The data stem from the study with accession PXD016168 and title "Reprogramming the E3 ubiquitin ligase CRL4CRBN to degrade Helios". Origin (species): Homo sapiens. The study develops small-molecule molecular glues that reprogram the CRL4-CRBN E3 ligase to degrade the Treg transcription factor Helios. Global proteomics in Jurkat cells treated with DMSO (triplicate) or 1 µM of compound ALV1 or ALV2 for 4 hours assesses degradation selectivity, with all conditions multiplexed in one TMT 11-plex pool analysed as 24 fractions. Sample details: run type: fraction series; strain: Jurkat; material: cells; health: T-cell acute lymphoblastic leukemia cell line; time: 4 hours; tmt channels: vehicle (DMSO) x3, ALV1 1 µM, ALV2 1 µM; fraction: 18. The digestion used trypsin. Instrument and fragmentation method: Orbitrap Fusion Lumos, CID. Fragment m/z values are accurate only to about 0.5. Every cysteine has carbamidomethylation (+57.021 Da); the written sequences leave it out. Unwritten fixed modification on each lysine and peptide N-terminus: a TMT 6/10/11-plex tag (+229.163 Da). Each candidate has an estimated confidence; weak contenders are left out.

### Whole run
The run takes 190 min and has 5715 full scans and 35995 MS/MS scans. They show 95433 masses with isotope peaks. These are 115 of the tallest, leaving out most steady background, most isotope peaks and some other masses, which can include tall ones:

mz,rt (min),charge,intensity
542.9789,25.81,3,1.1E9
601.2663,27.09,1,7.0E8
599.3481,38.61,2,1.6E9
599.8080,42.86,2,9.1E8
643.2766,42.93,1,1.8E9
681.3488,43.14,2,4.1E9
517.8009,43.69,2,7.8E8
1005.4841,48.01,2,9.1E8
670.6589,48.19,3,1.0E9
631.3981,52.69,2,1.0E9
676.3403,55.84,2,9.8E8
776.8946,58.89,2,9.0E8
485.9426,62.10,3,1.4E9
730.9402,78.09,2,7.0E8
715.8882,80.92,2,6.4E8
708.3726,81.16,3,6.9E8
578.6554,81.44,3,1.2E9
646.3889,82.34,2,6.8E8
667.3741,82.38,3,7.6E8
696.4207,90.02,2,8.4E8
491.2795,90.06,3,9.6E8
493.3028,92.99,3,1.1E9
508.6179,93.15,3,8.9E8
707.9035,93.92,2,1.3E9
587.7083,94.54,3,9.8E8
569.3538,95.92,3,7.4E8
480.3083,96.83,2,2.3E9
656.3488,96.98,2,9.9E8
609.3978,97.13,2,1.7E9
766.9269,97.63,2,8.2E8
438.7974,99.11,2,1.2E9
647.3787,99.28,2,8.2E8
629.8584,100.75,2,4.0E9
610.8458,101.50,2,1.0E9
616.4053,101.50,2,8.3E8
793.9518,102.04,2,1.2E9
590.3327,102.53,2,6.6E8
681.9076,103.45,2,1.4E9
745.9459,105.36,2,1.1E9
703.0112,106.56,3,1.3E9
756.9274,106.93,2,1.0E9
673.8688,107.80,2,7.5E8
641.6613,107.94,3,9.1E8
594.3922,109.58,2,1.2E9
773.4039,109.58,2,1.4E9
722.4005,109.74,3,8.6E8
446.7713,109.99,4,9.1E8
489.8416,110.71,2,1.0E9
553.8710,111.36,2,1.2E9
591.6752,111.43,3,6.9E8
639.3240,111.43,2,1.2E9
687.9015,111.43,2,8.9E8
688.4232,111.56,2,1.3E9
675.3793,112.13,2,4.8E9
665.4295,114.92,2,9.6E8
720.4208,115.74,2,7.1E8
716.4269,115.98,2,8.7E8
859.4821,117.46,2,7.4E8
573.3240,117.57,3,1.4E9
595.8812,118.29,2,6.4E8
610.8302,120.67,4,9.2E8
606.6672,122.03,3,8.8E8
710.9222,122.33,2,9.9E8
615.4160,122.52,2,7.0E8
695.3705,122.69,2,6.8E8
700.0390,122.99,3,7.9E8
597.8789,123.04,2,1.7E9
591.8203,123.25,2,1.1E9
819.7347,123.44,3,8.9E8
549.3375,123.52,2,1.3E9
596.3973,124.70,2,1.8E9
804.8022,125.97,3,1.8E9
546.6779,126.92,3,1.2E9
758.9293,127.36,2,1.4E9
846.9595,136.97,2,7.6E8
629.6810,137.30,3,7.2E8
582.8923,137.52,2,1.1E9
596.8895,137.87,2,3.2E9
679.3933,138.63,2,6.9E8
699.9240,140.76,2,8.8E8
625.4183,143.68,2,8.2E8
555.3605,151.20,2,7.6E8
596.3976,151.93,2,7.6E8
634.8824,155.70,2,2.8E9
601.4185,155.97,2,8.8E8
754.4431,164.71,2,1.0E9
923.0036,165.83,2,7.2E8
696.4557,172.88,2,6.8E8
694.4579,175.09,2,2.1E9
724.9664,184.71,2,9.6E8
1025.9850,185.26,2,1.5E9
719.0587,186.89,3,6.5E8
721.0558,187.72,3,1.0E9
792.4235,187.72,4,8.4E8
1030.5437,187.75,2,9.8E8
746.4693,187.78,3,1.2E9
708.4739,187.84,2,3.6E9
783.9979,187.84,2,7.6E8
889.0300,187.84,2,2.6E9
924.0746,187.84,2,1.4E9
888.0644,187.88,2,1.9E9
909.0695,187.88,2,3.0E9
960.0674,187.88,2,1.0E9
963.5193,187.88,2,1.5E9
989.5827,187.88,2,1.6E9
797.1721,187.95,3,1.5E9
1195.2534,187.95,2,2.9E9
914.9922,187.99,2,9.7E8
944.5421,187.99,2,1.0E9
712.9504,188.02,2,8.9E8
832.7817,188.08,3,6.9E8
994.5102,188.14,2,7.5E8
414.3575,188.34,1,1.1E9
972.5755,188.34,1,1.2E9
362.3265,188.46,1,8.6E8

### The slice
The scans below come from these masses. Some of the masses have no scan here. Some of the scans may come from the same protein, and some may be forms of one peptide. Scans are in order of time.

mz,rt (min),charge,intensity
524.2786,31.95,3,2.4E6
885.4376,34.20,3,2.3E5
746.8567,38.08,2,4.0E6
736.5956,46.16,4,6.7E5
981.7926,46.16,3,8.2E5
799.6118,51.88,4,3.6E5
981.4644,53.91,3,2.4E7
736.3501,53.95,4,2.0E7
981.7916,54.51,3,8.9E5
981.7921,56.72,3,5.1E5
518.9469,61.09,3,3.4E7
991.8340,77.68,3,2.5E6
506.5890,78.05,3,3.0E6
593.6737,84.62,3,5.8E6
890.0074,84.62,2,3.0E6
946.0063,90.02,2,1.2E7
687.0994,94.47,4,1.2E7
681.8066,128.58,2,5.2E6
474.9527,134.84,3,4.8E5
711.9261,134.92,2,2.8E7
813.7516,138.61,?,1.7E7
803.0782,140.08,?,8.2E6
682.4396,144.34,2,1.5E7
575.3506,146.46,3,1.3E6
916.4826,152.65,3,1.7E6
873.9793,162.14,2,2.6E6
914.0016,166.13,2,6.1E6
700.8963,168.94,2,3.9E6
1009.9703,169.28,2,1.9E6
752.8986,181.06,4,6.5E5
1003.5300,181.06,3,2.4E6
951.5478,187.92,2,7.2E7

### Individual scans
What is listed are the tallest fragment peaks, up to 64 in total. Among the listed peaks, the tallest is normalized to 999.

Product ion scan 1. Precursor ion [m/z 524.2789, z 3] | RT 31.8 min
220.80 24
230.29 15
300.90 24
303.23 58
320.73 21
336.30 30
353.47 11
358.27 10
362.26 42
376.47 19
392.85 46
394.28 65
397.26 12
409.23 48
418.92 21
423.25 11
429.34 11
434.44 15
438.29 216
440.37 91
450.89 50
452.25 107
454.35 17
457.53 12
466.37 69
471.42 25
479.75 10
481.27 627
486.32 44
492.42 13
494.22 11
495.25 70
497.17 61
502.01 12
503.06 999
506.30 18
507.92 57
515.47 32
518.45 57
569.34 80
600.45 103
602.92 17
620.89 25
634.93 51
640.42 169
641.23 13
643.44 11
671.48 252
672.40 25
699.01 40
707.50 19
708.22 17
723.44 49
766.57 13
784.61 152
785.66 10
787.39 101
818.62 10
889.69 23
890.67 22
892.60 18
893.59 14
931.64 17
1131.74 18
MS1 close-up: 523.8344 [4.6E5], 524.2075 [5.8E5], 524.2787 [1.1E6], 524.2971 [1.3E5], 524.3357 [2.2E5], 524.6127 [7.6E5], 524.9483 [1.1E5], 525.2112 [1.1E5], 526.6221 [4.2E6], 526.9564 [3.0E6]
Ranked matches:
  QLEALM(ox)AEHQR 0.99
From: Pericentriolar material 1 protein (PCM1, Q15154)
Assignments: 671.48: b4 | 640.42: y5 | 784.61: b5 | 600.45: b3 | 787.39: y6 | 440.37: y3 | 569.34: y4 | 466.37: b6++ | 394.28: y6++ | 303.23: y2 | 518.45: p-H2O+++ | 634.93: b9++ | 450.89: y7++ | 392.85: b5++ | 486.32: y8++ | 699.01: b10++ | 672.40: b4 isotope | 471.42: b2 | 220.80: y3++ | 320.73: y5++ | 931.64: b6 | 641.23: y5 isotope | 785.66: b5 isotope

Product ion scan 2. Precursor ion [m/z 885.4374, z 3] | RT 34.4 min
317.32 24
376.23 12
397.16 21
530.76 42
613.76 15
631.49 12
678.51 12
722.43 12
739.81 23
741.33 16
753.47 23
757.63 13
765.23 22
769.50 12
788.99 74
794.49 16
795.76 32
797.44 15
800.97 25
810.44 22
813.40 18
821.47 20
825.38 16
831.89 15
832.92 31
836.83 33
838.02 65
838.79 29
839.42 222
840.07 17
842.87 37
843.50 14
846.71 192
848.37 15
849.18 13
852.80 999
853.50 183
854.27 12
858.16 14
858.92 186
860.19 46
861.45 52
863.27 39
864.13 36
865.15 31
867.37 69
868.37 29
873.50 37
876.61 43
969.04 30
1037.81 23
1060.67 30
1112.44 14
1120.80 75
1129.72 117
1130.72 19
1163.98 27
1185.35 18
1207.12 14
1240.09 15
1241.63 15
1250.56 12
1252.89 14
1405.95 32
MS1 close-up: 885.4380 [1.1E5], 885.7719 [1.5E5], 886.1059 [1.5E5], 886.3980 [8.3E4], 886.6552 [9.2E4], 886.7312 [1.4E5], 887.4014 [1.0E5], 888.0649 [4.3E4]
Ranked matches:
  S(ph)PSHSSSNRPFTPPTSTGGSK 0.85
  SPS(ph)HSSSNRPFTPPTSTGGSK 0.05
The site of the modification is ambiguous.
From: Mediator of RNA polymerase II transcription subunit 1 (MED1, Q15648)
Assignments for the leading candidate: 852.80: p-H3PO4+++ | 846.71: b13++ | 1129.72: y20++ | 788.99: b12-H2O++ | 530.76: y9++ | 1405.95: y12 | 969.04: y17++ | 1060.67: y9 | 1037.81: y18++ | 765.23: y6 | 397.16: b1

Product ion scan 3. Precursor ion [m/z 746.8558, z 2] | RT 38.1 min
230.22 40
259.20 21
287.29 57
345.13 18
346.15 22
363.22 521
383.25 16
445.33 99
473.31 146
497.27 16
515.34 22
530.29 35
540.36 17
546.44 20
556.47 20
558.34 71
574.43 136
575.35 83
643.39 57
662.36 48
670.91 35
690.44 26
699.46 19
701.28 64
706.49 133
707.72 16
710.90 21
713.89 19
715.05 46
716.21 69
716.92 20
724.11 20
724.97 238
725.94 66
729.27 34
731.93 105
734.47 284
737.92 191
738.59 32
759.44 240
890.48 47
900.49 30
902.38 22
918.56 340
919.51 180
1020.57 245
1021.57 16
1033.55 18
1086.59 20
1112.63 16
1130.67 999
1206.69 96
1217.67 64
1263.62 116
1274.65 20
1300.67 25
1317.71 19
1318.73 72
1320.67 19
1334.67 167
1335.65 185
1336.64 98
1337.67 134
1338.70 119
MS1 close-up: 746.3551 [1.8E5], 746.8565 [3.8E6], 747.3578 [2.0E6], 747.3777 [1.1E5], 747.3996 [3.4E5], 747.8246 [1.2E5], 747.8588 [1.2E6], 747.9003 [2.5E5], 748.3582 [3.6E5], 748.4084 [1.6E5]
Ranked matches:
  GWTCPSPDSTR 0.99
From: Bromodomain adjacent to zinc finger domain protein 2A (BAZ2A, Q9UIF9)
Assignments: 1130.67: b8 | 363.22: y3 | 918.56: b6 | 734.47: b4 | 1020.57: y9 | 759.44: y7 | 737.92: p-H2O++ | 919.51: y8 | 473.31: b2 | 574.43: b3 | 706.49: a4 | 445.33: a2 | 1206.69: y10 | 575.35: y5 | 1318.73: b10 | 558.34: y5-NH3 | 1217.67: b9 | 287.29: b1 | 662.36: y6 | 890.48: a6 | 900.49: b6-H2O | 1300.67: b10-H2O | 902.38: y8-NH3 | 546.44: a3 | 556.47: b3-H2O | 1112.63: b8-H2O | 1021.57: y9 isotope

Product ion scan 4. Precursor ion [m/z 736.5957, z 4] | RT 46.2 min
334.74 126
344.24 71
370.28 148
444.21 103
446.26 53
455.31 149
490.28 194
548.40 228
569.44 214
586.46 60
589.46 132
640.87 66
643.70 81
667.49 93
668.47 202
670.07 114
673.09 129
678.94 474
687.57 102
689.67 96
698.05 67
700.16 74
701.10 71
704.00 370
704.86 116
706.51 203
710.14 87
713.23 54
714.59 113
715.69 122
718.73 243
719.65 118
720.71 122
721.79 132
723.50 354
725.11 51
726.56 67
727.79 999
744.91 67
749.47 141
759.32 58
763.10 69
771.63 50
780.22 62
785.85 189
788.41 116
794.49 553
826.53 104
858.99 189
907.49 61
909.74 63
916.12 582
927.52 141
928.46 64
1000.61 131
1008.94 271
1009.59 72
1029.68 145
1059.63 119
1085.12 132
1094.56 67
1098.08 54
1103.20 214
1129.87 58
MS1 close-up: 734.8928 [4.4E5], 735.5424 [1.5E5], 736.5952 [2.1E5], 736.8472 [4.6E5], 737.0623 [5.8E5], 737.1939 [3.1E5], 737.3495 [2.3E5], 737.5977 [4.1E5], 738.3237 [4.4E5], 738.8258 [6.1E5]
Ranked matches:
  NPQVASTWNEVN(deam)SHSNAQCVSNNR 0.90
  NPQVASTWNEVNSHSN(deam)AQCVSNNR 0.05
The site of the modification is ambiguous.
From: Pericentriolar material 1 protein (PCM1, Q15154)
Assignments for the leading candidate: 916.12: y16++ | 794.49: y14++ | 1008.94: y17++ | 1103.20: y19++ | 569.44: b3 | 668.47: b4 | 490.28: y4 | 858.99: y15++ | 749.47: y6 | 927.52: b7 | 589.46: y5 | 673.09: y17+++ | 1059.63: y18++ | 826.53: b6 | 687.57: y12++ | 344.24: b1 | 744.91: y13++ | 928.46: b7 isotope | 1098.08: b18++

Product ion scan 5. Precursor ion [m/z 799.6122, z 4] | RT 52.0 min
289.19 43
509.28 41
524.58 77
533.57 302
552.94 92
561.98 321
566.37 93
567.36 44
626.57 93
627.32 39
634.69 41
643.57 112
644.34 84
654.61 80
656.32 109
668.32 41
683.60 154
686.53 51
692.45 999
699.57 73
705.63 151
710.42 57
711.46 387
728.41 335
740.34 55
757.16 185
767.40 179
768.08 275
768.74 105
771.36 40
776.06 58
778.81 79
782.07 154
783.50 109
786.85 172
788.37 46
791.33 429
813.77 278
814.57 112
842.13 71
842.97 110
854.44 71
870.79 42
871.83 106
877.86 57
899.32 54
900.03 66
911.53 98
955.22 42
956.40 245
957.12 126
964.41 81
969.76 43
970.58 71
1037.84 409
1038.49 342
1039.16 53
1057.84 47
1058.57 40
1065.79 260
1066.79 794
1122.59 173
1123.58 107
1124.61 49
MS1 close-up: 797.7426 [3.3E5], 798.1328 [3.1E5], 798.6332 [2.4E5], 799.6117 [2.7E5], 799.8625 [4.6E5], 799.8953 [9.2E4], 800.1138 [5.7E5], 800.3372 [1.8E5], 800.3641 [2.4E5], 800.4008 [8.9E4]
Ranked matches:
  SGNFGGSR(me)NMGGPYGGGNYGPGGSGGSGGYGGR 0.75
From: Heterogeneous nuclear ribonucleoproteins A2/B1 (HNRNPA2B1, P22626), if the peptide is right
Assignments: 692.45: b5 | 1037.84: b19++ | 1038.49: y24++ | 561.98: y14++ | 533.57: y13++ | 813.77: b14++ | 1065.79: y13 or b20++ | 956.40: b18++ | 767.40: y9 | 1122.59: y14 | 683.60: b12++ | 643.57: y15++ | 1123.58: y14 isotope | 911.53: y11 | 566.37: y6 | 626.57: b10++ | 842.13: b15++ | 854.44: y10 | 710.42: y8 | 567.36: y6 isotope | 509.28: y5

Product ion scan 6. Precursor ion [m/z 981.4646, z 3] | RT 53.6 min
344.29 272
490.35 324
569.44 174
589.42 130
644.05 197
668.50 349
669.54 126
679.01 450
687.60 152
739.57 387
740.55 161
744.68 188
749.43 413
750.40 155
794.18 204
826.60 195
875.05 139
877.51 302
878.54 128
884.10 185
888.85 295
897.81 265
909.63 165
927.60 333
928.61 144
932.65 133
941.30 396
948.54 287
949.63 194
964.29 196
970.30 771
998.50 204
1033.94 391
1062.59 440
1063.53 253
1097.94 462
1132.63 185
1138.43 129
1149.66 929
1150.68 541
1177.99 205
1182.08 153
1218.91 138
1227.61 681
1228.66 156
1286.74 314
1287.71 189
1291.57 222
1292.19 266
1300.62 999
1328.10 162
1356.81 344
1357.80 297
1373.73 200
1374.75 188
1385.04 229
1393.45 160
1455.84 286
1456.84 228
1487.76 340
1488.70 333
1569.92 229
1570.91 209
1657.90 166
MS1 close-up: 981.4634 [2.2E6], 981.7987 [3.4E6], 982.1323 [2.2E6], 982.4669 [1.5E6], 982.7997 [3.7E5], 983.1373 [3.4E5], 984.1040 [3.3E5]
Relative to scan 4, this peptide measures about 0.98 Da lighter. Recurring here: scan 4's b7, b18++, y4, y5, y6, y12++, y13++ and y14++.
Ranked matches:
  NPQVASTWNEVNSHSNAQCVSNNR 0.99
From: Pericentriolar material 1 protein (PCM1, Q15154)
Assignments: 1149.66: y10 | 1150.68: y10 isotope | 1097.94: b18++ | 1062.59: y9 | 749.43: y6 | 941.30: b15++ | 1033.94: b17++ | 739.57: b5 | 668.50: b4 | 1356.81: b10 | 1487.76: y13 | 927.60: b7 | 1488.70: y13 isotope | 490.35: y4 | 1286.74: y11 | 877.51: y7 | 1357.80: b10 isotope | 948.54: y8 | 1455.84: b11 | 344.29: b1 | 897.81: b14++ | 1063.53: y9 isotope | 1569.92: b12 | 1385.04: b23++ | 1456.84: b11 isotope | 1570.91: b12 isotope | 1177.99: b19++ | 794.18: y14++ | 1373.73: y12 | 644.05: y11++ | 826.60: b6 | 949.63: y8 isotope | 1287.71: y11 isotope | 744.68: y13++ | 1374.75: y12 isotope | 1132.63: y10-NH3 | 569.44: b3 | 909.63: b7-H2O | 1328.10: b22++ | 740.55: b5 isotope | 750.40: y6 isotope | 687.60: y12++ | 928.61: b7 isotope | 589.42: y5 | 1138.43: y20++ | 878.54: y7 isotope | 669.54: b4 isotope

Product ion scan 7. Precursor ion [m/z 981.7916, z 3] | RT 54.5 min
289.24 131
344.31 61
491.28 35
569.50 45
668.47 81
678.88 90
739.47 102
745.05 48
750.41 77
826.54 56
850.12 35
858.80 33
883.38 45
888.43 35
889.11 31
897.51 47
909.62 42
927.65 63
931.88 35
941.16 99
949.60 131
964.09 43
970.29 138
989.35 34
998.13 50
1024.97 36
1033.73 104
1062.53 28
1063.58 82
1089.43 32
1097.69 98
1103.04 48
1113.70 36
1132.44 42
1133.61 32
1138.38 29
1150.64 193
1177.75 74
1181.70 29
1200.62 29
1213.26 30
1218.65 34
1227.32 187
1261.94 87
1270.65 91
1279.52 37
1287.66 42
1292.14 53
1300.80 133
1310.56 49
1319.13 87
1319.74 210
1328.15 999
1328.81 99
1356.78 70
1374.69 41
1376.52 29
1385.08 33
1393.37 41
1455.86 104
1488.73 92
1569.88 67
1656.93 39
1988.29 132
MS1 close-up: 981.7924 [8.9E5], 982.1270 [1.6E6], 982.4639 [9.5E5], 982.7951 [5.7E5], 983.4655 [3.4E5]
Same neutral mass as scan 4, at another charge, but 8 min later. A modification may sit on another residue here, which would move the fragments between the two sites. The peaks in common include that scan's b1, b3, b4, b6, b7, b18++, y13++ and y19++.
Ranked matches:
  NPQVASTWNEVNSHSNAQCVSN(deam)NR 0.98
From: Pericentriolar material 1 protein (PCM1, Q15154)
Assignments: 1328.15: b22++ | 1150.64: y10 | 1227.32: b20++ | 1300.80: y23++ | 289.24: y2 | 949.60: y8 | 1455.86: b11 | 1033.73: b17++ | 739.47: b5 | 941.16: b15++ | 1097.69: b18++ | 1488.73: y13 | 1270.65: b21++ or y11-NH3 | 678.88: y12-H2O++ or b10++ | 1319.13: b22-H2O++ | 1261.94: b21-H2O++ | 1063.58: y9 | 668.47: b4 | 750.41: y6 | 1177.75: b19++ | 1356.78: b10 | 1569.88: b12 | 927.65: b7 | 344.31: b1 | 826.54: b6 | 998.13: b16++ | 1103.04: y19++ | 745.05: y13++ | 897.51: b14++ | 569.50: b3 | 1287.66: y11 | 909.62: b7-H2O | 1374.69: y12 | 1656.93: b13 | 1113.70: b8 | 491.28: y4 | 850.12: y15-H2O++ | 1385.08: b23++

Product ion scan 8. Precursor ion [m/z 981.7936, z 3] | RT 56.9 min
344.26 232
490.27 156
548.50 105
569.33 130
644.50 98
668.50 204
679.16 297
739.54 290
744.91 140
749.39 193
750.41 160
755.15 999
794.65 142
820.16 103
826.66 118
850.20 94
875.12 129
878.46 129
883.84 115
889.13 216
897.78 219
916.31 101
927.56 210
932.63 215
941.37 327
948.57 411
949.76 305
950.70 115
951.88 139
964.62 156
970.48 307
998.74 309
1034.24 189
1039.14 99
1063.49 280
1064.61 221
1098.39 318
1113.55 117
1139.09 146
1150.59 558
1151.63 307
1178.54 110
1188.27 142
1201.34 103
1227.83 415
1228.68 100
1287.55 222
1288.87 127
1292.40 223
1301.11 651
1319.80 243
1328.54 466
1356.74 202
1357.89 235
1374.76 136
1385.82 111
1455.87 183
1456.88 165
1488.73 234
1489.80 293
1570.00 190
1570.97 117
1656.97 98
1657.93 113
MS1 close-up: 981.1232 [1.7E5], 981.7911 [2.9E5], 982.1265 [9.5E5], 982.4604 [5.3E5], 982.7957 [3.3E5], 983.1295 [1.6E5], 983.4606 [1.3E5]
Same neutral mass as scan 4, in a different charge state, but 11 min later. A modification may sit on another residue here, which would move the fragments between the two sites. Recurring here: scan 4's b6, b7, b18++, y4, y6, y13++, y14++ and y16++.
Ranked matches:
  NPQVASTWNEVNSHSN(deam)AQCVSNNR 0.75
  NPQVASTWNEVNSHSNAQ(deam)CVSNNR 0.15
  NPQVASTWNEVNSHSNAQCVSN(deam)NR 0.05
The site of the modification is ambiguous.
From: Pericentriolar material 1 protein (PCM1, Q15154)
Assignments for the leading candidate: 1150.59: y10 | 1328.54: b22++ | 1227.83: b20++ | 948.57: y8 | 941.37: b15++ | 1098.39: b18++ | 998.74: b16++ | 1151.63: y10 isotope | 949.76: y8 isotope | 739.54: b5 | 1063.49: y9 | 1488.73: y13 | 344.26: b1 | 1287.55: y11 | 1064.61: y9 isotope | 897.78: b14++ | 927.56: b7 | 668.50: b4 | 1356.74: b10 | 749.39: y6 | 1570.00: b12 | 1034.24: b17++ | 1455.87: b11 | 1456.88: b11 isotope | 490.27: y4 | 1188.27: y21++ | 794.65: y14++ | 744.91: y13++ | 1374.76: y12 | 569.33: b3 | 826.66: b6 | 1113.55: b8 | 1570.97: b12 isotope | 1657.93: b13 isotope | 820.16: b13-H2O++ | 916.31: y16++ | 1656.97: b13 | 644.50: y11++

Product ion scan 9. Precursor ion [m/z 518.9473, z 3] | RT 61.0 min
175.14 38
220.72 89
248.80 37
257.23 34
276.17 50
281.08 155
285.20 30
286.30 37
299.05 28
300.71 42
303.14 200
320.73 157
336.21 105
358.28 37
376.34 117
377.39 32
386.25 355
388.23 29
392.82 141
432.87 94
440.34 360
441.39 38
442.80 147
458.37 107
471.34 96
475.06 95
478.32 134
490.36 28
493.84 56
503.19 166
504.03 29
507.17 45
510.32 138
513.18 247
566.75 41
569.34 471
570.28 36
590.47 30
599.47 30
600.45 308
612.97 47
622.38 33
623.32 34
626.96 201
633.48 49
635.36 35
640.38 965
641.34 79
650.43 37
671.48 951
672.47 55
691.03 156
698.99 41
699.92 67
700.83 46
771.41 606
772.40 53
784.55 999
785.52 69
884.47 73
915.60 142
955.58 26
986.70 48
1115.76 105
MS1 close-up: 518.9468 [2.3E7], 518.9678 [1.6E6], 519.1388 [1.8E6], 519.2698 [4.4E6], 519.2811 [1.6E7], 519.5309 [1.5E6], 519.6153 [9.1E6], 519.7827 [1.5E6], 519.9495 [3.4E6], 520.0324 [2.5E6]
Against scan 1, the neutral mass is about 15.99 Da lighter. The peaks in common include scan 1's b5, b5++, y2, y3, y3++, y4, y5 and y5++. Shifted by that mass, divided by the ion's charge: scan 1's b6 to 915.60, b6++ to 458.37, b9++ to 626.96, b10++ to 691.03, y6 to 771.41.
Ranked matches:
  QLEALMAEHQR 0.99
From: Pericentriolar material 1 protein (PCM1, Q15154)
Assignments: 784.55: b5 | 640.38: y5 | 671.48: b4 | 771.41: y6 | 569.34: y4 | 440.34: y3 | 386.25: y6++ | 600.45: b3 | 513.18: p-H2O+++ | 626.96: b9++ | 303.14: y2 | 320.73: y5++ | 691.03: b10++ | 442.80: y7++ | 915.60: b6 | 392.82: b5++ | 478.32: y8++ | 458.37: b6++ | 1115.76: b8 | 471.34: b2 | 220.72: y3++ | 641.34: y5 isotope | 884.47: y7 | 785.52: b5 isotope | 493.84: b7++ | 672.47: b4 isotope | 772.40: y6 isotope | 986.70: b7 | 175.14: y1 | 441.39: y3 isotope | 286.30: y2-NH3 | 358.28: b1 | 570.28: y4 isotope | 623.32: y5-NH3 | 622.38: y5-H2O | 599.47: y10++ | 955.58: y8

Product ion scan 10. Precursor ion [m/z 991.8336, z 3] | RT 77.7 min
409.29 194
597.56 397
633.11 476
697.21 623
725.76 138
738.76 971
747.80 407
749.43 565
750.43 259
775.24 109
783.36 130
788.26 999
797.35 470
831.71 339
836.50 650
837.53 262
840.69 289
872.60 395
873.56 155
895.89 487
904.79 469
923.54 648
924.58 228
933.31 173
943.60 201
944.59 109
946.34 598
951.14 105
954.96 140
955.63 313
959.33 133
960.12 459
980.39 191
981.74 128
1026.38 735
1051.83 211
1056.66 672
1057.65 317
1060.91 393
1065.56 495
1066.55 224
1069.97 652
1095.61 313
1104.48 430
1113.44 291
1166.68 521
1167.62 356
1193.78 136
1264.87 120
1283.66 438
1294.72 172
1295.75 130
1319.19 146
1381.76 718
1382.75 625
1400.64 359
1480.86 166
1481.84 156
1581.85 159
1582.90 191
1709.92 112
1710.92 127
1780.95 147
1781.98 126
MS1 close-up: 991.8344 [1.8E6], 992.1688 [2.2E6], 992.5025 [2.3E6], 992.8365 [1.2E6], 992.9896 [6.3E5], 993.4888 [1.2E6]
Ranked matches:
  NQTALDALHAQTVSQTAASSPQDAYR 0.99
From: Histone-lysine N-methyltransferase, H3 lysine-79 specific (DOT1L, Q8TEK3)
Assignments: 788.26: b13-H2O++ | 1026.38: b18++ | 1381.76: y13 | 1056.66: b8 | 1069.97: b19++ | 836.50: y7 | 923.54: y8 | 1382.75: y13 isotope | 697.21: b11++ | 946.34: b16-H2O++ | 749.43: y6 | 1166.68: y11 | 1065.56: y10 | 633.11: b10++ | 797.35: b13++ | 904.79: b15++ | 747.80: b12++ | 597.56: b9++ | 872.60: b6 | 1400.64: b25++ | 1167.62: y11 isotope | 831.71: b14-H2O++ | 1057.65: b8 isotope | 1113.44: b20++ | 840.69: b14++ | 837.53: y7 isotope | 750.43: y6 isotope | 924.58: y8 isotope | 1066.55: y10 isotope | 1051.83: y20++ | 943.60: b7 | 409.29: y3 | 1582.90: y15 isotope | 1294.72: y12 | 1480.86: y14 | 1581.85: y15 | 1481.84: y14 isotope | 873.56: b6 isotope | 1780.95: y17 | 954.96: b16++ | 1193.78: b9 | 1295.75: y12 isotope | 981.74: b17-H2O++ | 1710.92: y16 isotope | 1781.98: y17 isotope | 1264.87: b10 | 1709.92: y16 | 944.59: b7 isotope

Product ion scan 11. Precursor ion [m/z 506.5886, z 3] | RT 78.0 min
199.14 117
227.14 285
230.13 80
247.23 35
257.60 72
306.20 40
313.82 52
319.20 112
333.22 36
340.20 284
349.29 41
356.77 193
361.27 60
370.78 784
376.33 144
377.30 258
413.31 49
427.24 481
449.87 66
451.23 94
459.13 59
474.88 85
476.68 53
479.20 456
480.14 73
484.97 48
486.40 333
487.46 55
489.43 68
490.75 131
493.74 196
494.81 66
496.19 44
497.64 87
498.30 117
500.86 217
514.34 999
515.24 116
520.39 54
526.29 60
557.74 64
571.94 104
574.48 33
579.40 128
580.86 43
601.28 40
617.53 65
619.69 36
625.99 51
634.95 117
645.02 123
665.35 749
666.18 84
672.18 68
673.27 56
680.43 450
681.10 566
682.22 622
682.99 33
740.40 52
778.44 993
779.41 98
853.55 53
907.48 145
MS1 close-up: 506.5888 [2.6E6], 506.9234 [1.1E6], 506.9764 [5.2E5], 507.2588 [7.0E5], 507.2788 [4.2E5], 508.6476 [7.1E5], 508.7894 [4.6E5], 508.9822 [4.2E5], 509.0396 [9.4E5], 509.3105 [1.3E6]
Ranked matches:
  FHPELWCSGR 0.99
From: Inositol 1,4,5-trisphosphate receptor-interacting protein (ITPRIP, Q8IWB1)
Assignments: 514.34: b2 | 778.44: y6 | 370.78: b4++ | 665.35: y5 | 427.24: b5++ | 479.20: y4 | 486.40: a2 | 377.30: b1 | 500.86: p-H2O+++ | 493.74: y8-H2O++ | 907.48: y7 | 634.95: b8-H2O++ | 515.24: b2 isotope | 319.20: y3 | 779.41: y6 isotope | 666.18: y5 isotope | 480.14: y4 isotope | 520.39: b6++ | 853.55: b5 | 740.40: b4 | 349.29: a1 | 306.20: b3++ | 333.22: y5++

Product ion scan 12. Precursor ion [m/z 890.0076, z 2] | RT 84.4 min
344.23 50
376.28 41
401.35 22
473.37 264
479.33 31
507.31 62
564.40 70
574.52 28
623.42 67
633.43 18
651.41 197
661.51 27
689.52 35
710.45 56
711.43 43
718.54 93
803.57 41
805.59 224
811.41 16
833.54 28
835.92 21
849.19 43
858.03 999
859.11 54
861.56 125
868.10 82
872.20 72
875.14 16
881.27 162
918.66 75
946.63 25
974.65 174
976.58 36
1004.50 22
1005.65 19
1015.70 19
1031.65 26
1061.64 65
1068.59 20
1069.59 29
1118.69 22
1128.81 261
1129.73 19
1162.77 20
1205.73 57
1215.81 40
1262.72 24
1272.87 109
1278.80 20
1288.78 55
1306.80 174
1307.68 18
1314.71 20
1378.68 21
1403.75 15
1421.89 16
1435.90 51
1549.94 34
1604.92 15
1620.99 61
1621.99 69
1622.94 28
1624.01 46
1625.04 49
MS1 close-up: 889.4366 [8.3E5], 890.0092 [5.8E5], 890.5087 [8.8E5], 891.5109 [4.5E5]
Ranked matches:
  NYGSPLISGSTPK 0.99
From: Mediator of RNA polymerase II transcription subunit 1 (MED1, Q15648)
Assignments: 473.37: y2 | 1128.81: y9 | 805.59: y6 | 651.41: b4 | 1306.80: b11 | 974.65: b7 | 881.27: p-H2O++ | 861.56: b6 | 1272.87: y11 | 718.54: y5 | 918.66: y7 | 564.40: b3 | 623.42: a4 | 1061.64: b8 | 507.31: b2 | 1205.73: b10 | 1288.78: b11-H2O | 1435.90: y12 | 344.23: b1 | 376.28: y1 | 1215.81: y10 | 479.33: a2 | 574.52: y3 | 833.54: a6 | 661.51: y4 | 1031.65: y8 | 946.63: a7 | 1118.69: b9 | 1278.80: a11 | 1129.73: y9 isotope | 1307.68: b11 isotope | 633.43: b4-H2O | 1403.75: b12

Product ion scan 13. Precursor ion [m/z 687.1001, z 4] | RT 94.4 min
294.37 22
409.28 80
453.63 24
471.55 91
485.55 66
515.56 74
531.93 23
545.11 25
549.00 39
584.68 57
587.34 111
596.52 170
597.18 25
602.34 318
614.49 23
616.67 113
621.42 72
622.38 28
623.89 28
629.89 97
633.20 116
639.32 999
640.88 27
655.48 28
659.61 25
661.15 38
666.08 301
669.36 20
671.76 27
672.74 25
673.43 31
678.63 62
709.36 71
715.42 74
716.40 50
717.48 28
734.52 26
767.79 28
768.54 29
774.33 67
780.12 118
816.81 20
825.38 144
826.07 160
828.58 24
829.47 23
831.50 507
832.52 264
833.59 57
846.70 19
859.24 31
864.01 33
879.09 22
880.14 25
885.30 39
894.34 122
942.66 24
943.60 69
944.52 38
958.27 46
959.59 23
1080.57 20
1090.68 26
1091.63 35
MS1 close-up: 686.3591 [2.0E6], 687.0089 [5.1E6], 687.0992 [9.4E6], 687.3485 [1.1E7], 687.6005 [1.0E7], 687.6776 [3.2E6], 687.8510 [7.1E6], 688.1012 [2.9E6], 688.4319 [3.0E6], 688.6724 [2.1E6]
Ranked matches:
  KPTEDMCLTDHQPLPDFSR 0.99
From: Bromodomain adjacent to zinc finger domain protein 2A (BAZ2A, Q9UIF9)
Assignments: 639.32: b12+++ | 831.50: y7 | 832.52: y7 isotope | 596.52: b11+++ | 825.38: b10++ | 894.34: b11++ | 780.12: b16+++ | 633.20: b12-H2O+++ | 587.34: b1 | 409.28: y3 | 621.42: y5 | 958.27: b12++ | 549.00: y9++ | 622.38: y5 isotope | 734.52: y6 | 959.59: y8

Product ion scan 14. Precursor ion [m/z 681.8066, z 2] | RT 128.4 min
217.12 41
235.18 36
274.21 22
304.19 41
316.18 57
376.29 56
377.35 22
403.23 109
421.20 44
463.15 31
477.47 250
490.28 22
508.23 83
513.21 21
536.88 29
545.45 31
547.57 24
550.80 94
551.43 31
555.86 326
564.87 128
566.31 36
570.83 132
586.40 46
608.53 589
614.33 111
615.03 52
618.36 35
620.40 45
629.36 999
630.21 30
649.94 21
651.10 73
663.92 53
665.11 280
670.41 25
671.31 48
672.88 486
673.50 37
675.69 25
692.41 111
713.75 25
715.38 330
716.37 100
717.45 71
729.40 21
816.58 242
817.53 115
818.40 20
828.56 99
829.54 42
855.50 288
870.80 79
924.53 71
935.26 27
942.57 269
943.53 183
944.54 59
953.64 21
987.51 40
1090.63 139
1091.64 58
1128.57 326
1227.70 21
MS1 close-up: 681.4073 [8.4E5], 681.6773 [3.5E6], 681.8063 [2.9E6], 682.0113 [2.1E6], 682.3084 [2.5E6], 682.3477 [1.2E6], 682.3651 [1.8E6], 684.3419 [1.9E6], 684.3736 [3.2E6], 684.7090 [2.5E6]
Ranked matches:
  EDAFYSWES 0.99
From: Eukaryotic translation initiation factor 4 gamma 1 (EIF4G1, Q04637)
Assignments: 672.88: p-H2O++ | 1128.57: b7 | 855.50: b5 | 942.57: b6 | 943.53: b6 isotope | 692.41: b4 | 403.23: y3-H2O | 508.23: y4 | 924.53: b6-H2O | 671.31: y5 | 421.20: y3 | 217.12: y2-H2O | 235.18: y2 | 545.45: b3 | 490.28: y4-H2O

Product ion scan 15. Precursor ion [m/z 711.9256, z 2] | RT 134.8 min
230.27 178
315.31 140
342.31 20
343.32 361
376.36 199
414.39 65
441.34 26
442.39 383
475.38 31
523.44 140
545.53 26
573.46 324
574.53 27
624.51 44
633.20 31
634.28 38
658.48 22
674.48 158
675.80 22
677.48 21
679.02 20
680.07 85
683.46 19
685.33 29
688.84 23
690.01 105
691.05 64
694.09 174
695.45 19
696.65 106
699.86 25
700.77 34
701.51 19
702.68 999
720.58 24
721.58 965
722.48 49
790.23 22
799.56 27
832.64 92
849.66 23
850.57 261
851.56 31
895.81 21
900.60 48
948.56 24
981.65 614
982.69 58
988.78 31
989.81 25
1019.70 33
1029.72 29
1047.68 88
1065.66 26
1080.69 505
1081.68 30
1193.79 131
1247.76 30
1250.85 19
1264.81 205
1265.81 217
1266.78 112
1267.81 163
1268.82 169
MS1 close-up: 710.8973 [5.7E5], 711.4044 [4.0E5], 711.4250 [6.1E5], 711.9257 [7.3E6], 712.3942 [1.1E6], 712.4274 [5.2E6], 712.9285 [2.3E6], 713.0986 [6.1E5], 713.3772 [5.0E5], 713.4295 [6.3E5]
Ranked matches:
  LVMEPTFK 0.99
From: Presequence protease, mitochondrial (PITRM1, Q5JRX3)
Assignments: 721.58: y4 | 981.65: y6 | 1080.69: y7 | 442.39: b2 | 343.32: b1 | 573.46: b3 | 850.57: y5 | 376.36: y1 | 674.48: a4 | 523.44: y2 | 315.31: a1 | 832.64: y5-H2O | 1047.68: b7 | 414.39: a2 | 982.69: y6 isotope | 722.48: y4 isotope | 900.60: b6 | 624.51: y3 | 1019.70: a7 | 851.56: y5 isotope | 1081.68: y7 isotope | 1029.72: b7-H2O | 799.56: b5 | 574.53: b3 isotope | 545.53: a3

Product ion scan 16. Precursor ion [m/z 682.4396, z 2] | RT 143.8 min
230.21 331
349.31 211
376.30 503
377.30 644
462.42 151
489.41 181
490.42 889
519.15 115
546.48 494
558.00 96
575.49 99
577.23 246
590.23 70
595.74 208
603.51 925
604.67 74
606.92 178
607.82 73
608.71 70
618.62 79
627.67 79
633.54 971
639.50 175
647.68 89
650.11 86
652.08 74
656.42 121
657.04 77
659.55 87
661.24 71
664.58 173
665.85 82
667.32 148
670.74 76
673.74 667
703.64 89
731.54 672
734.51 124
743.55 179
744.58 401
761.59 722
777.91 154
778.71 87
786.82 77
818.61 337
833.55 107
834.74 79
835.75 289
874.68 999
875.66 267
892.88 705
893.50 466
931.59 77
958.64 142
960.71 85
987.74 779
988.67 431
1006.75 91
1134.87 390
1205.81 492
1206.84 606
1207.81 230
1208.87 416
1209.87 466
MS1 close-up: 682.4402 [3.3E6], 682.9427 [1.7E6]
Ranked matches:
  FLLQSGLK 0.99
From: Ankyrin repeat domain-containing protein 16 (ANKRD16, Q6P6B7)
Assignments: 874.68: y6 | 633.54: y4 | 603.51: b3 | 490.42: b2 | 987.74: y7 | 761.59: y5 | 731.54: b4 | 673.74: p-H2O++ | 377.30: b1 | 376.30: y1 | 546.48: y3 | 818.61: b5 | 875.66: b6 | 349.31: a1 | 489.41: y2 | 743.55: y5-H2O | 462.42: a2 | 575.49: a3 | 960.71: a7 | 604.67: b3 isotope

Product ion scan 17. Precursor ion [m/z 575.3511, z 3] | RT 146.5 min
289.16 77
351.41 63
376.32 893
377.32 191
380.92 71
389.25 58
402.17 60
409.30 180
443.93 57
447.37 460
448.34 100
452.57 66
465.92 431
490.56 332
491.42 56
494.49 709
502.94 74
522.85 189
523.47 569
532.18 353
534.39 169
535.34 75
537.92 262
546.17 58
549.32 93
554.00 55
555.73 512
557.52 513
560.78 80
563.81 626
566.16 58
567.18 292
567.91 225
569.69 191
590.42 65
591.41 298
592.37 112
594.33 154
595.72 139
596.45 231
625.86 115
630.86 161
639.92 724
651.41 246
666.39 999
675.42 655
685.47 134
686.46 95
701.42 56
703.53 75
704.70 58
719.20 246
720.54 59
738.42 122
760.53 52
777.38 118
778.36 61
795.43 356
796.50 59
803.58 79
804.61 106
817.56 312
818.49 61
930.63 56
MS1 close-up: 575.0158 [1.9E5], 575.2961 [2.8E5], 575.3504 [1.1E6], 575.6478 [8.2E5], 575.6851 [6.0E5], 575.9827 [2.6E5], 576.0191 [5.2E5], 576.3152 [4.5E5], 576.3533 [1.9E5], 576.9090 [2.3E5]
Ranked matches:
  IVFTITTGAGSAK 0.90
From: Histone-lysine N-methyltransferase, H3 lysine-79 specific (DOT1L, Q8TEK3)
Assignments: 376.32: y1 | 494.49: b7-H2O++ | 447.37: y2 | 532.18: b8++ | 591.41: y4 | 377.32: y1 isotope | 569.69: p-H2O+++ | 522.85: b8-H2O++ | 534.39: y3 | 592.37: y4 isotope | 448.34: y2 isotope | 803.58: b5 | 535.34: y3 isotope | 443.93: b6-H2O++ | 701.42: y6-H2O

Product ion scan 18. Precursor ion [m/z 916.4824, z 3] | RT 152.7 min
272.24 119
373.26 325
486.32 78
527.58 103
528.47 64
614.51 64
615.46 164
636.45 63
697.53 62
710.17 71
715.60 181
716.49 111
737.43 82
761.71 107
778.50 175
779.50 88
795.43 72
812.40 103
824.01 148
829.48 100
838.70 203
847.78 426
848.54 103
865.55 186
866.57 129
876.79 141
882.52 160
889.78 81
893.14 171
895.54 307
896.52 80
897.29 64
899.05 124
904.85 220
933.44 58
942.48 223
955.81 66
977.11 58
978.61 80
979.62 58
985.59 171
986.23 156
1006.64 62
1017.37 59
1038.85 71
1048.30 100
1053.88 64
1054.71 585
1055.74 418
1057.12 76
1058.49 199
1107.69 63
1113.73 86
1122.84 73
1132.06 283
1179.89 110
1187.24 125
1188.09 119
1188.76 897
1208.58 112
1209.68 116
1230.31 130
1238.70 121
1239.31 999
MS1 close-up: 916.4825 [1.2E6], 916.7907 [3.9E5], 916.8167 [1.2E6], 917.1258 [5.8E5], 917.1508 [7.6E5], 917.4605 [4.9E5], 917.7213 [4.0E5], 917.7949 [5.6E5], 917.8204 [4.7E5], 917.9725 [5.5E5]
Ranked matches:
  ALLSTPNGAPEGTTTEISYEITPR 0.99
From: Bromodomain adjacent to zinc finger domain protein 2A (BAZ2A, Q9UIF9)
Assignments: 1054.71: b9 | 847.78: y15++ | 1055.74: b9 isotope | 373.26: y3 | 838.70: y15-H2O++ | 865.55: y7 | 715.60: b5 | 778.50: y6 | 985.59: b18++ | 615.46: y5 | 876.79: b16-H2O++ | 866.57: y7 isotope | 1238.70: b22++ | 272.24: y2 | 1208.58: y10 | 716.49: b5 isotope | 761.71: b14-H2O++ | 527.58: b3 | 779.50: y6 isotope | 978.61: y8 | 486.32: y4 | 1122.84: b20-H2O++ | 614.51: b4 | 1107.69: y9 | 1017.37: y19++ | 979.62: y8 isotope

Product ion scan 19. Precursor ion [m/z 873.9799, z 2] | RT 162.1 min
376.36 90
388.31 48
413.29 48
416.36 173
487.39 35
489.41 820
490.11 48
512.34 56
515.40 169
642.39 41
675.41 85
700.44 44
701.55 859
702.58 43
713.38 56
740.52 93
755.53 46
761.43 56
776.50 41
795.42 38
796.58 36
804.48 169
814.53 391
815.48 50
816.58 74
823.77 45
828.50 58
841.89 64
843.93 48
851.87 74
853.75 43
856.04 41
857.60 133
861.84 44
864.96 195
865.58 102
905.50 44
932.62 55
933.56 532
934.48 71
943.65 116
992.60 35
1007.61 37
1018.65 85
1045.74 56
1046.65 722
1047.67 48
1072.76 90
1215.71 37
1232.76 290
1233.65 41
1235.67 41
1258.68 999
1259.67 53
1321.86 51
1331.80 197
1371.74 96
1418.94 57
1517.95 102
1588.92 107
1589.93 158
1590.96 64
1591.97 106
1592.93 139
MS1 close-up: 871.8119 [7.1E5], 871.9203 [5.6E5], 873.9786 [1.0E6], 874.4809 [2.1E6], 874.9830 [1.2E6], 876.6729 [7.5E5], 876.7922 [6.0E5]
Ranked matches:
  WVCEEIPDLK 0.99
From: Histone-lysine N-methyltransferase, H3 lysine-79 specific (DOT1L, Q8TEK3)
Assignments: 1258.68: b8 | 701.55: y4 | 489.41: y2 | 1046.65: b6 | 933.56: b5 | 814.53: y5 | 1232.76: y8 | 1331.80: y9 | 864.96: p-H2O++ | 416.36: b1 | 515.40: b2 | 804.48: b4 | 943.65: y6 | 1371.74: b9 | 1072.76: y7 | 376.36: y1 | 675.41: b3 | 1018.65: a6 | 934.48: b5 isotope | 1259.67: b8 isotope | 815.48: y5 isotope | 388.31: a1 | 1047.67: b6 isotope | 905.50: a5 | 702.58: y4 isotope | 1233.65: y8 isotope | 776.50: a4 | 1215.71: y8-NH3 | 487.39: a2

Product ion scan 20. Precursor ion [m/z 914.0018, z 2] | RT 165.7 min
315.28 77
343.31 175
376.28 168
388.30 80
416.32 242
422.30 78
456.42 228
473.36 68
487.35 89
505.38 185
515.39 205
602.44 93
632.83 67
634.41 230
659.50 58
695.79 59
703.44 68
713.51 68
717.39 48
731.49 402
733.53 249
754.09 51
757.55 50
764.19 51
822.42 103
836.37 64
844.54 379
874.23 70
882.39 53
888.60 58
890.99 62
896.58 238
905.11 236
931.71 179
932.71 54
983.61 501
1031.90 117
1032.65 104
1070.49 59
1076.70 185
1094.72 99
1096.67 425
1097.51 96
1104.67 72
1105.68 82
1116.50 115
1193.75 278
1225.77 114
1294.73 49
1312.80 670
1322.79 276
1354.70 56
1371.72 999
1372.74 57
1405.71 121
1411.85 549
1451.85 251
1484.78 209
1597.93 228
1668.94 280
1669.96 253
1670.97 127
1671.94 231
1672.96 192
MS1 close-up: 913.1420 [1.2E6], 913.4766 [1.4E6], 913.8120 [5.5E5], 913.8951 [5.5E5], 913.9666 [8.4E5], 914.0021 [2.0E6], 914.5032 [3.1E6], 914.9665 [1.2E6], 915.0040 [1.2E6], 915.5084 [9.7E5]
Ranked matches:
  WVSELSYVEEK 0.99
From: Pericentriolar material 1 protein (PCM1, Q15154)
Assignments: 1312.80: y9 | 1411.85: y10 | 983.61: y6 | 1096.67: y7 | 731.49: b4 | 844.54: b5 | 1193.75: b8 | 1322.79: b9 | 1451.85: b10 | 733.53: y4 | 416.32: b1 | 896.58: y5 | 905.11: p-H2O++ | 634.41: y3 | 515.39: b2 | 505.38: y2 | 1076.70: b7-H2O | 931.71: b6 | 376.28: y1 | 1225.77: y8 | 1094.72: b7 | 1097.51: y7 isotope | 602.44: b3 | 487.35: a2 or y2-H2O | 388.30: a1 | 713.51: b4-H2O | 703.44: a4 | 932.71: b6 isotope

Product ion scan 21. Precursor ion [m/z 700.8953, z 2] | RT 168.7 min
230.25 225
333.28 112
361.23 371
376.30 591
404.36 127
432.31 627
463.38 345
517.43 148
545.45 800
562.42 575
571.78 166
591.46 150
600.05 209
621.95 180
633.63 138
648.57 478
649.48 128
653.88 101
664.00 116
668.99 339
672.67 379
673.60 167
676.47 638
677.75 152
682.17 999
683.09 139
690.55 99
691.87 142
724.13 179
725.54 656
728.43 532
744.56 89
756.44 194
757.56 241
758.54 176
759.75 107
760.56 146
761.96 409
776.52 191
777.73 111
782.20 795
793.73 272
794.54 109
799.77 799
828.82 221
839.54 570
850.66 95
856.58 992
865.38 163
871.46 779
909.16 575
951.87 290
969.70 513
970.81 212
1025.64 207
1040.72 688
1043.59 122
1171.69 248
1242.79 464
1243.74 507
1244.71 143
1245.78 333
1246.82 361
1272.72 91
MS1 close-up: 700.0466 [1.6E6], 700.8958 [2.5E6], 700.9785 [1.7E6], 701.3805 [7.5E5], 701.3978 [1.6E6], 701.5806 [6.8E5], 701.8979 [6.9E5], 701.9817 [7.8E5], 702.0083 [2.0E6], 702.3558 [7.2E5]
Ranked matches:
  MAIMYWK 0.99
From: Mediator of RNA polymerase II transcription subunit 1 (MED1, Q15648)
Assignments: 856.58: y4 | 545.45: b3 | 1040.72: y6 | 725.54: y3 | 676.47: b4 | 432.31: b2 | 376.30: y1 | 562.42: y2 | 839.54: b5 | 969.70: y5 | 361.23: b1 | 970.81: y5 isotope | 1025.64: b6 | 517.43: a3 | 691.87: p-H2O++ | 404.36: a2 | 333.28: a1

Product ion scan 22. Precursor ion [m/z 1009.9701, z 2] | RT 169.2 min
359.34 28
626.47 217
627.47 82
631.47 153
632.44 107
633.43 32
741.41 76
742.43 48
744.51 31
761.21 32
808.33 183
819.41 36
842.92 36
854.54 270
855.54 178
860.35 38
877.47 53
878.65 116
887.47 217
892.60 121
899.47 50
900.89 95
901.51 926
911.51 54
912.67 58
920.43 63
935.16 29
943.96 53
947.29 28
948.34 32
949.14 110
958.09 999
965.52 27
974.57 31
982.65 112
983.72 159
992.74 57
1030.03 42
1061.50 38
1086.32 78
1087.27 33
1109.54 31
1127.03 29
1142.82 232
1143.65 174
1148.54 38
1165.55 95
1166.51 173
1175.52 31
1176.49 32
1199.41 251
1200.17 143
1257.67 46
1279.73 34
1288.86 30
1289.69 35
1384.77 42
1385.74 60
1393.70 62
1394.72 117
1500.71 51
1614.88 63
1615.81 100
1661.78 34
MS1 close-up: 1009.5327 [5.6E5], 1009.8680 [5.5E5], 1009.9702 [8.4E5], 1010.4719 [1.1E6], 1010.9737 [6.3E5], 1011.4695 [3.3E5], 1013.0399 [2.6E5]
Ranked matches:
  EGPIDLGACNQDDWIS 0.90
From: Ubiquitin carboxyl-terminal hydrolase isozyme L5 (UCHL5, Q9Y5K5)
Assignments: 854.54: b6 | 1142.82: b9 | 626.47: b4 | 855.54: b6 isotope | 1143.65: b9 isotope | 982.65: b8 | 1165.55: y10 | 627.47: b4 isotope | 741.41: b5 | 1614.88: b13 | 1393.70: y12 | 911.51: b7 | 877.47: y7 | 1384.77: b11 | 1148.54: y10-NH3 | 860.35: y7-NH3 | 359.34: b1

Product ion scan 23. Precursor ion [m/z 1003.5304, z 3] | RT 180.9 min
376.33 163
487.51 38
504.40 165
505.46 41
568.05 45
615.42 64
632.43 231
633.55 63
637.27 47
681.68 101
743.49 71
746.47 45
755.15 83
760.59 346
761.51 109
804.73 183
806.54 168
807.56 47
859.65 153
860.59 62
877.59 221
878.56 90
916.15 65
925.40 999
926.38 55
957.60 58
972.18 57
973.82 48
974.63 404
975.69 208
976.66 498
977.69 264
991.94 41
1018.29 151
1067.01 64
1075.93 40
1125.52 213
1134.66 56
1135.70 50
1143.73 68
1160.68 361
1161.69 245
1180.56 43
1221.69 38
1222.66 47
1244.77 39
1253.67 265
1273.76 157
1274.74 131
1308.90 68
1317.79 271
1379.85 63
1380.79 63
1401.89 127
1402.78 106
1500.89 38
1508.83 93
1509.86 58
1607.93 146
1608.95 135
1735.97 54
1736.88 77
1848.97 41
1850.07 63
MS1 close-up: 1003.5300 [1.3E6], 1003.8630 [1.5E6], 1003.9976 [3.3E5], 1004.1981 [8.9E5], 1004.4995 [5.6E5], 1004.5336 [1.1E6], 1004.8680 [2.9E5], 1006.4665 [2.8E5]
Ranked matches:
  EGNYLAVGTSSAEVQLWDVQQQK 0.99
From: Cell division cycle protein 20 homolog (CDC20, Q12834)
Assignments: 925.40: b16++ | 976.66: b7 | 974.63: y6 | 1160.68: y7 | 760.59: y4 | 977.69: b7 isotope | 1161.69: y7 isotope | 632.43: y3 | 877.59: b6 | 1125.52: b19++ | 975.69: y6 isotope | 804.73: b14++ | 806.54: b5 | 504.40: y2 | 376.33: y1 | 1273.76: y8 | 859.65: y5 | 1018.29: b17++ | 1607.93: b14 | 1608.95: b14 isotope | 1274.74: y8 isotope | 1401.89: y9 | 761.51: y4 isotope | 1402.78: y9 isotope | 681.68: b12-H2O++ | 1508.83: b13 | 878.56: b6 isotope | 755.15: b13++ | 743.49: y4-NH3 | 1143.73: y7-NH3 | 916.15: b16-H2O++ | 615.42: y3-NH3 | 1379.85: b12 | 633.55: y3 isotope | 1380.79: b12 isotope | 1509.86: b13 isotope | 957.60: y6-NH3 | 1134.66: b9 | 1735.97: b15 | 1135.70: b9 isotope | 807.56: b5 isotope | 1848.97: b16 | 505.46: y2 isotope | 1075.93: b18++ | 487.51: y2-NH3 | 1221.69: b10 | 1500.89: y10

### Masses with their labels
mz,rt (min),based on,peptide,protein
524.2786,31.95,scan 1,QLEALM(ox)AEHQR,PCM1
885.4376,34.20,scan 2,S(ph)PSHSSSNRPFTPPTSTGGSK (site uncertain),MED1
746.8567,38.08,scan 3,GWTCPSPDSTR,BAZ2A
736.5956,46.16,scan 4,NPQVASTWNEVN(deam)SHSNAQCVSNNR (site uncertain),PCM1
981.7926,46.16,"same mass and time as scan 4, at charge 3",NPQVASTWNEVN(deam)SHSNAQCVSNNR (site uncertain),PCM1
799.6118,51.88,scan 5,SGNFGGSR(me)NMGGPYGGGNYGPGGSGGSGGYGGR (uncertain),"HNRNPA2B1, if the peptide is right"
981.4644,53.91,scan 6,NPQVASTWNEVNSHSNAQCVSNNR,PCM1
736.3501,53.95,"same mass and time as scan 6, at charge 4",NPQVASTWNEVNSHSNAQCVSNNR,PCM1
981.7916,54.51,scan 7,NPQVASTWNEVNSHSNAQCVSN(deam)NR,PCM1
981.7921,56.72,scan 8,NPQVASTWNEVNSHSN(deam)AQCVSNNR (site uncertain),PCM1
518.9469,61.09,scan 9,QLEALMAEHQR,PCM1
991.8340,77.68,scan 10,NQTALDALHAQTVSQTAASSPQDAYR,DOT1L
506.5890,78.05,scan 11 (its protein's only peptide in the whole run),FHPELWCSGR,ITPRIP (rests on one peptide)
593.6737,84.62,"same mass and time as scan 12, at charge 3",NYGSPLISGSTPK,MED1
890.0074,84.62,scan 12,NYGSPLISGSTPK,MED1
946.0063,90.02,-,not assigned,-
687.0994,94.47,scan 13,KPTEDMCLTDHQPLPDFSR,BAZ2A
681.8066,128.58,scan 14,EDAFYSWES,EIF4G1
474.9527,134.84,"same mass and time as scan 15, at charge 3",LVMEPTFK,PITRM1
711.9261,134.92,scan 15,LVMEPTFK,PITRM1
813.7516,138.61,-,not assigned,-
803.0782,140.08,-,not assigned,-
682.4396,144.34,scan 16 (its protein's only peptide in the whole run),FLLQSGLK,ANKRD16 (rests on one peptide)
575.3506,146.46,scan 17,IVFTITTGAGSAK,DOT1L
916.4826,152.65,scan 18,ALLSTPNGAPEGTTTEISYEITPR,BAZ2A
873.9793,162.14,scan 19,WVCEEIPDLK,DOT1L
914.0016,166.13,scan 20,WVSELSYVEEK,PCM1
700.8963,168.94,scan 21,MAIMYWK,MED1
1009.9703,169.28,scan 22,EGPIDLGACNQDDWIS,UCHL5
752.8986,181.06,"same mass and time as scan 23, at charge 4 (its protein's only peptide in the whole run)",EGNYLAVGTSSAEVQLWDVQQQK,CDC20 (rests on one peptide)
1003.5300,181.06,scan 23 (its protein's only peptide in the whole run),EGNYLAVGTSSAEVQLWDVQQQK,CDC20 (rests on one peptide)
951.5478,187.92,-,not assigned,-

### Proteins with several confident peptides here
- Scans 1, 4, 6, 7, 8, 9 and 20: 3 peptides of Pericentriolar material 1 protein (PCM1, Q15154). These scans cover residues 550-573, 842-852 and 986-996 of its 2024 residues.
- Scans 2, 12 and 21: 3 peptides of Mediator of RNA polymerase II transcription subunit 1 (MED1, Q15648). These scans cover residues 187-193, 1021-1041 and 1430-1442 of its 1581 residues.
- Scans 3, 13 and 18: 3 peptides of Bromodomain adjacent to zinc finger domain protein 2A (BAZ2A, Q9UIF9). These scans cover residues 822-840, 1537-1547 and 1617-1640 of its 1905 residues.
- Scans 10, 17 and 19: 3 peptides of Histone-lysine N-methyltransferase, H3 lysine-79 specific (DOT1L, Q8TEK3). These scans cover residues 43-52, 429-454 and 1045-1057 of its 1537 residues.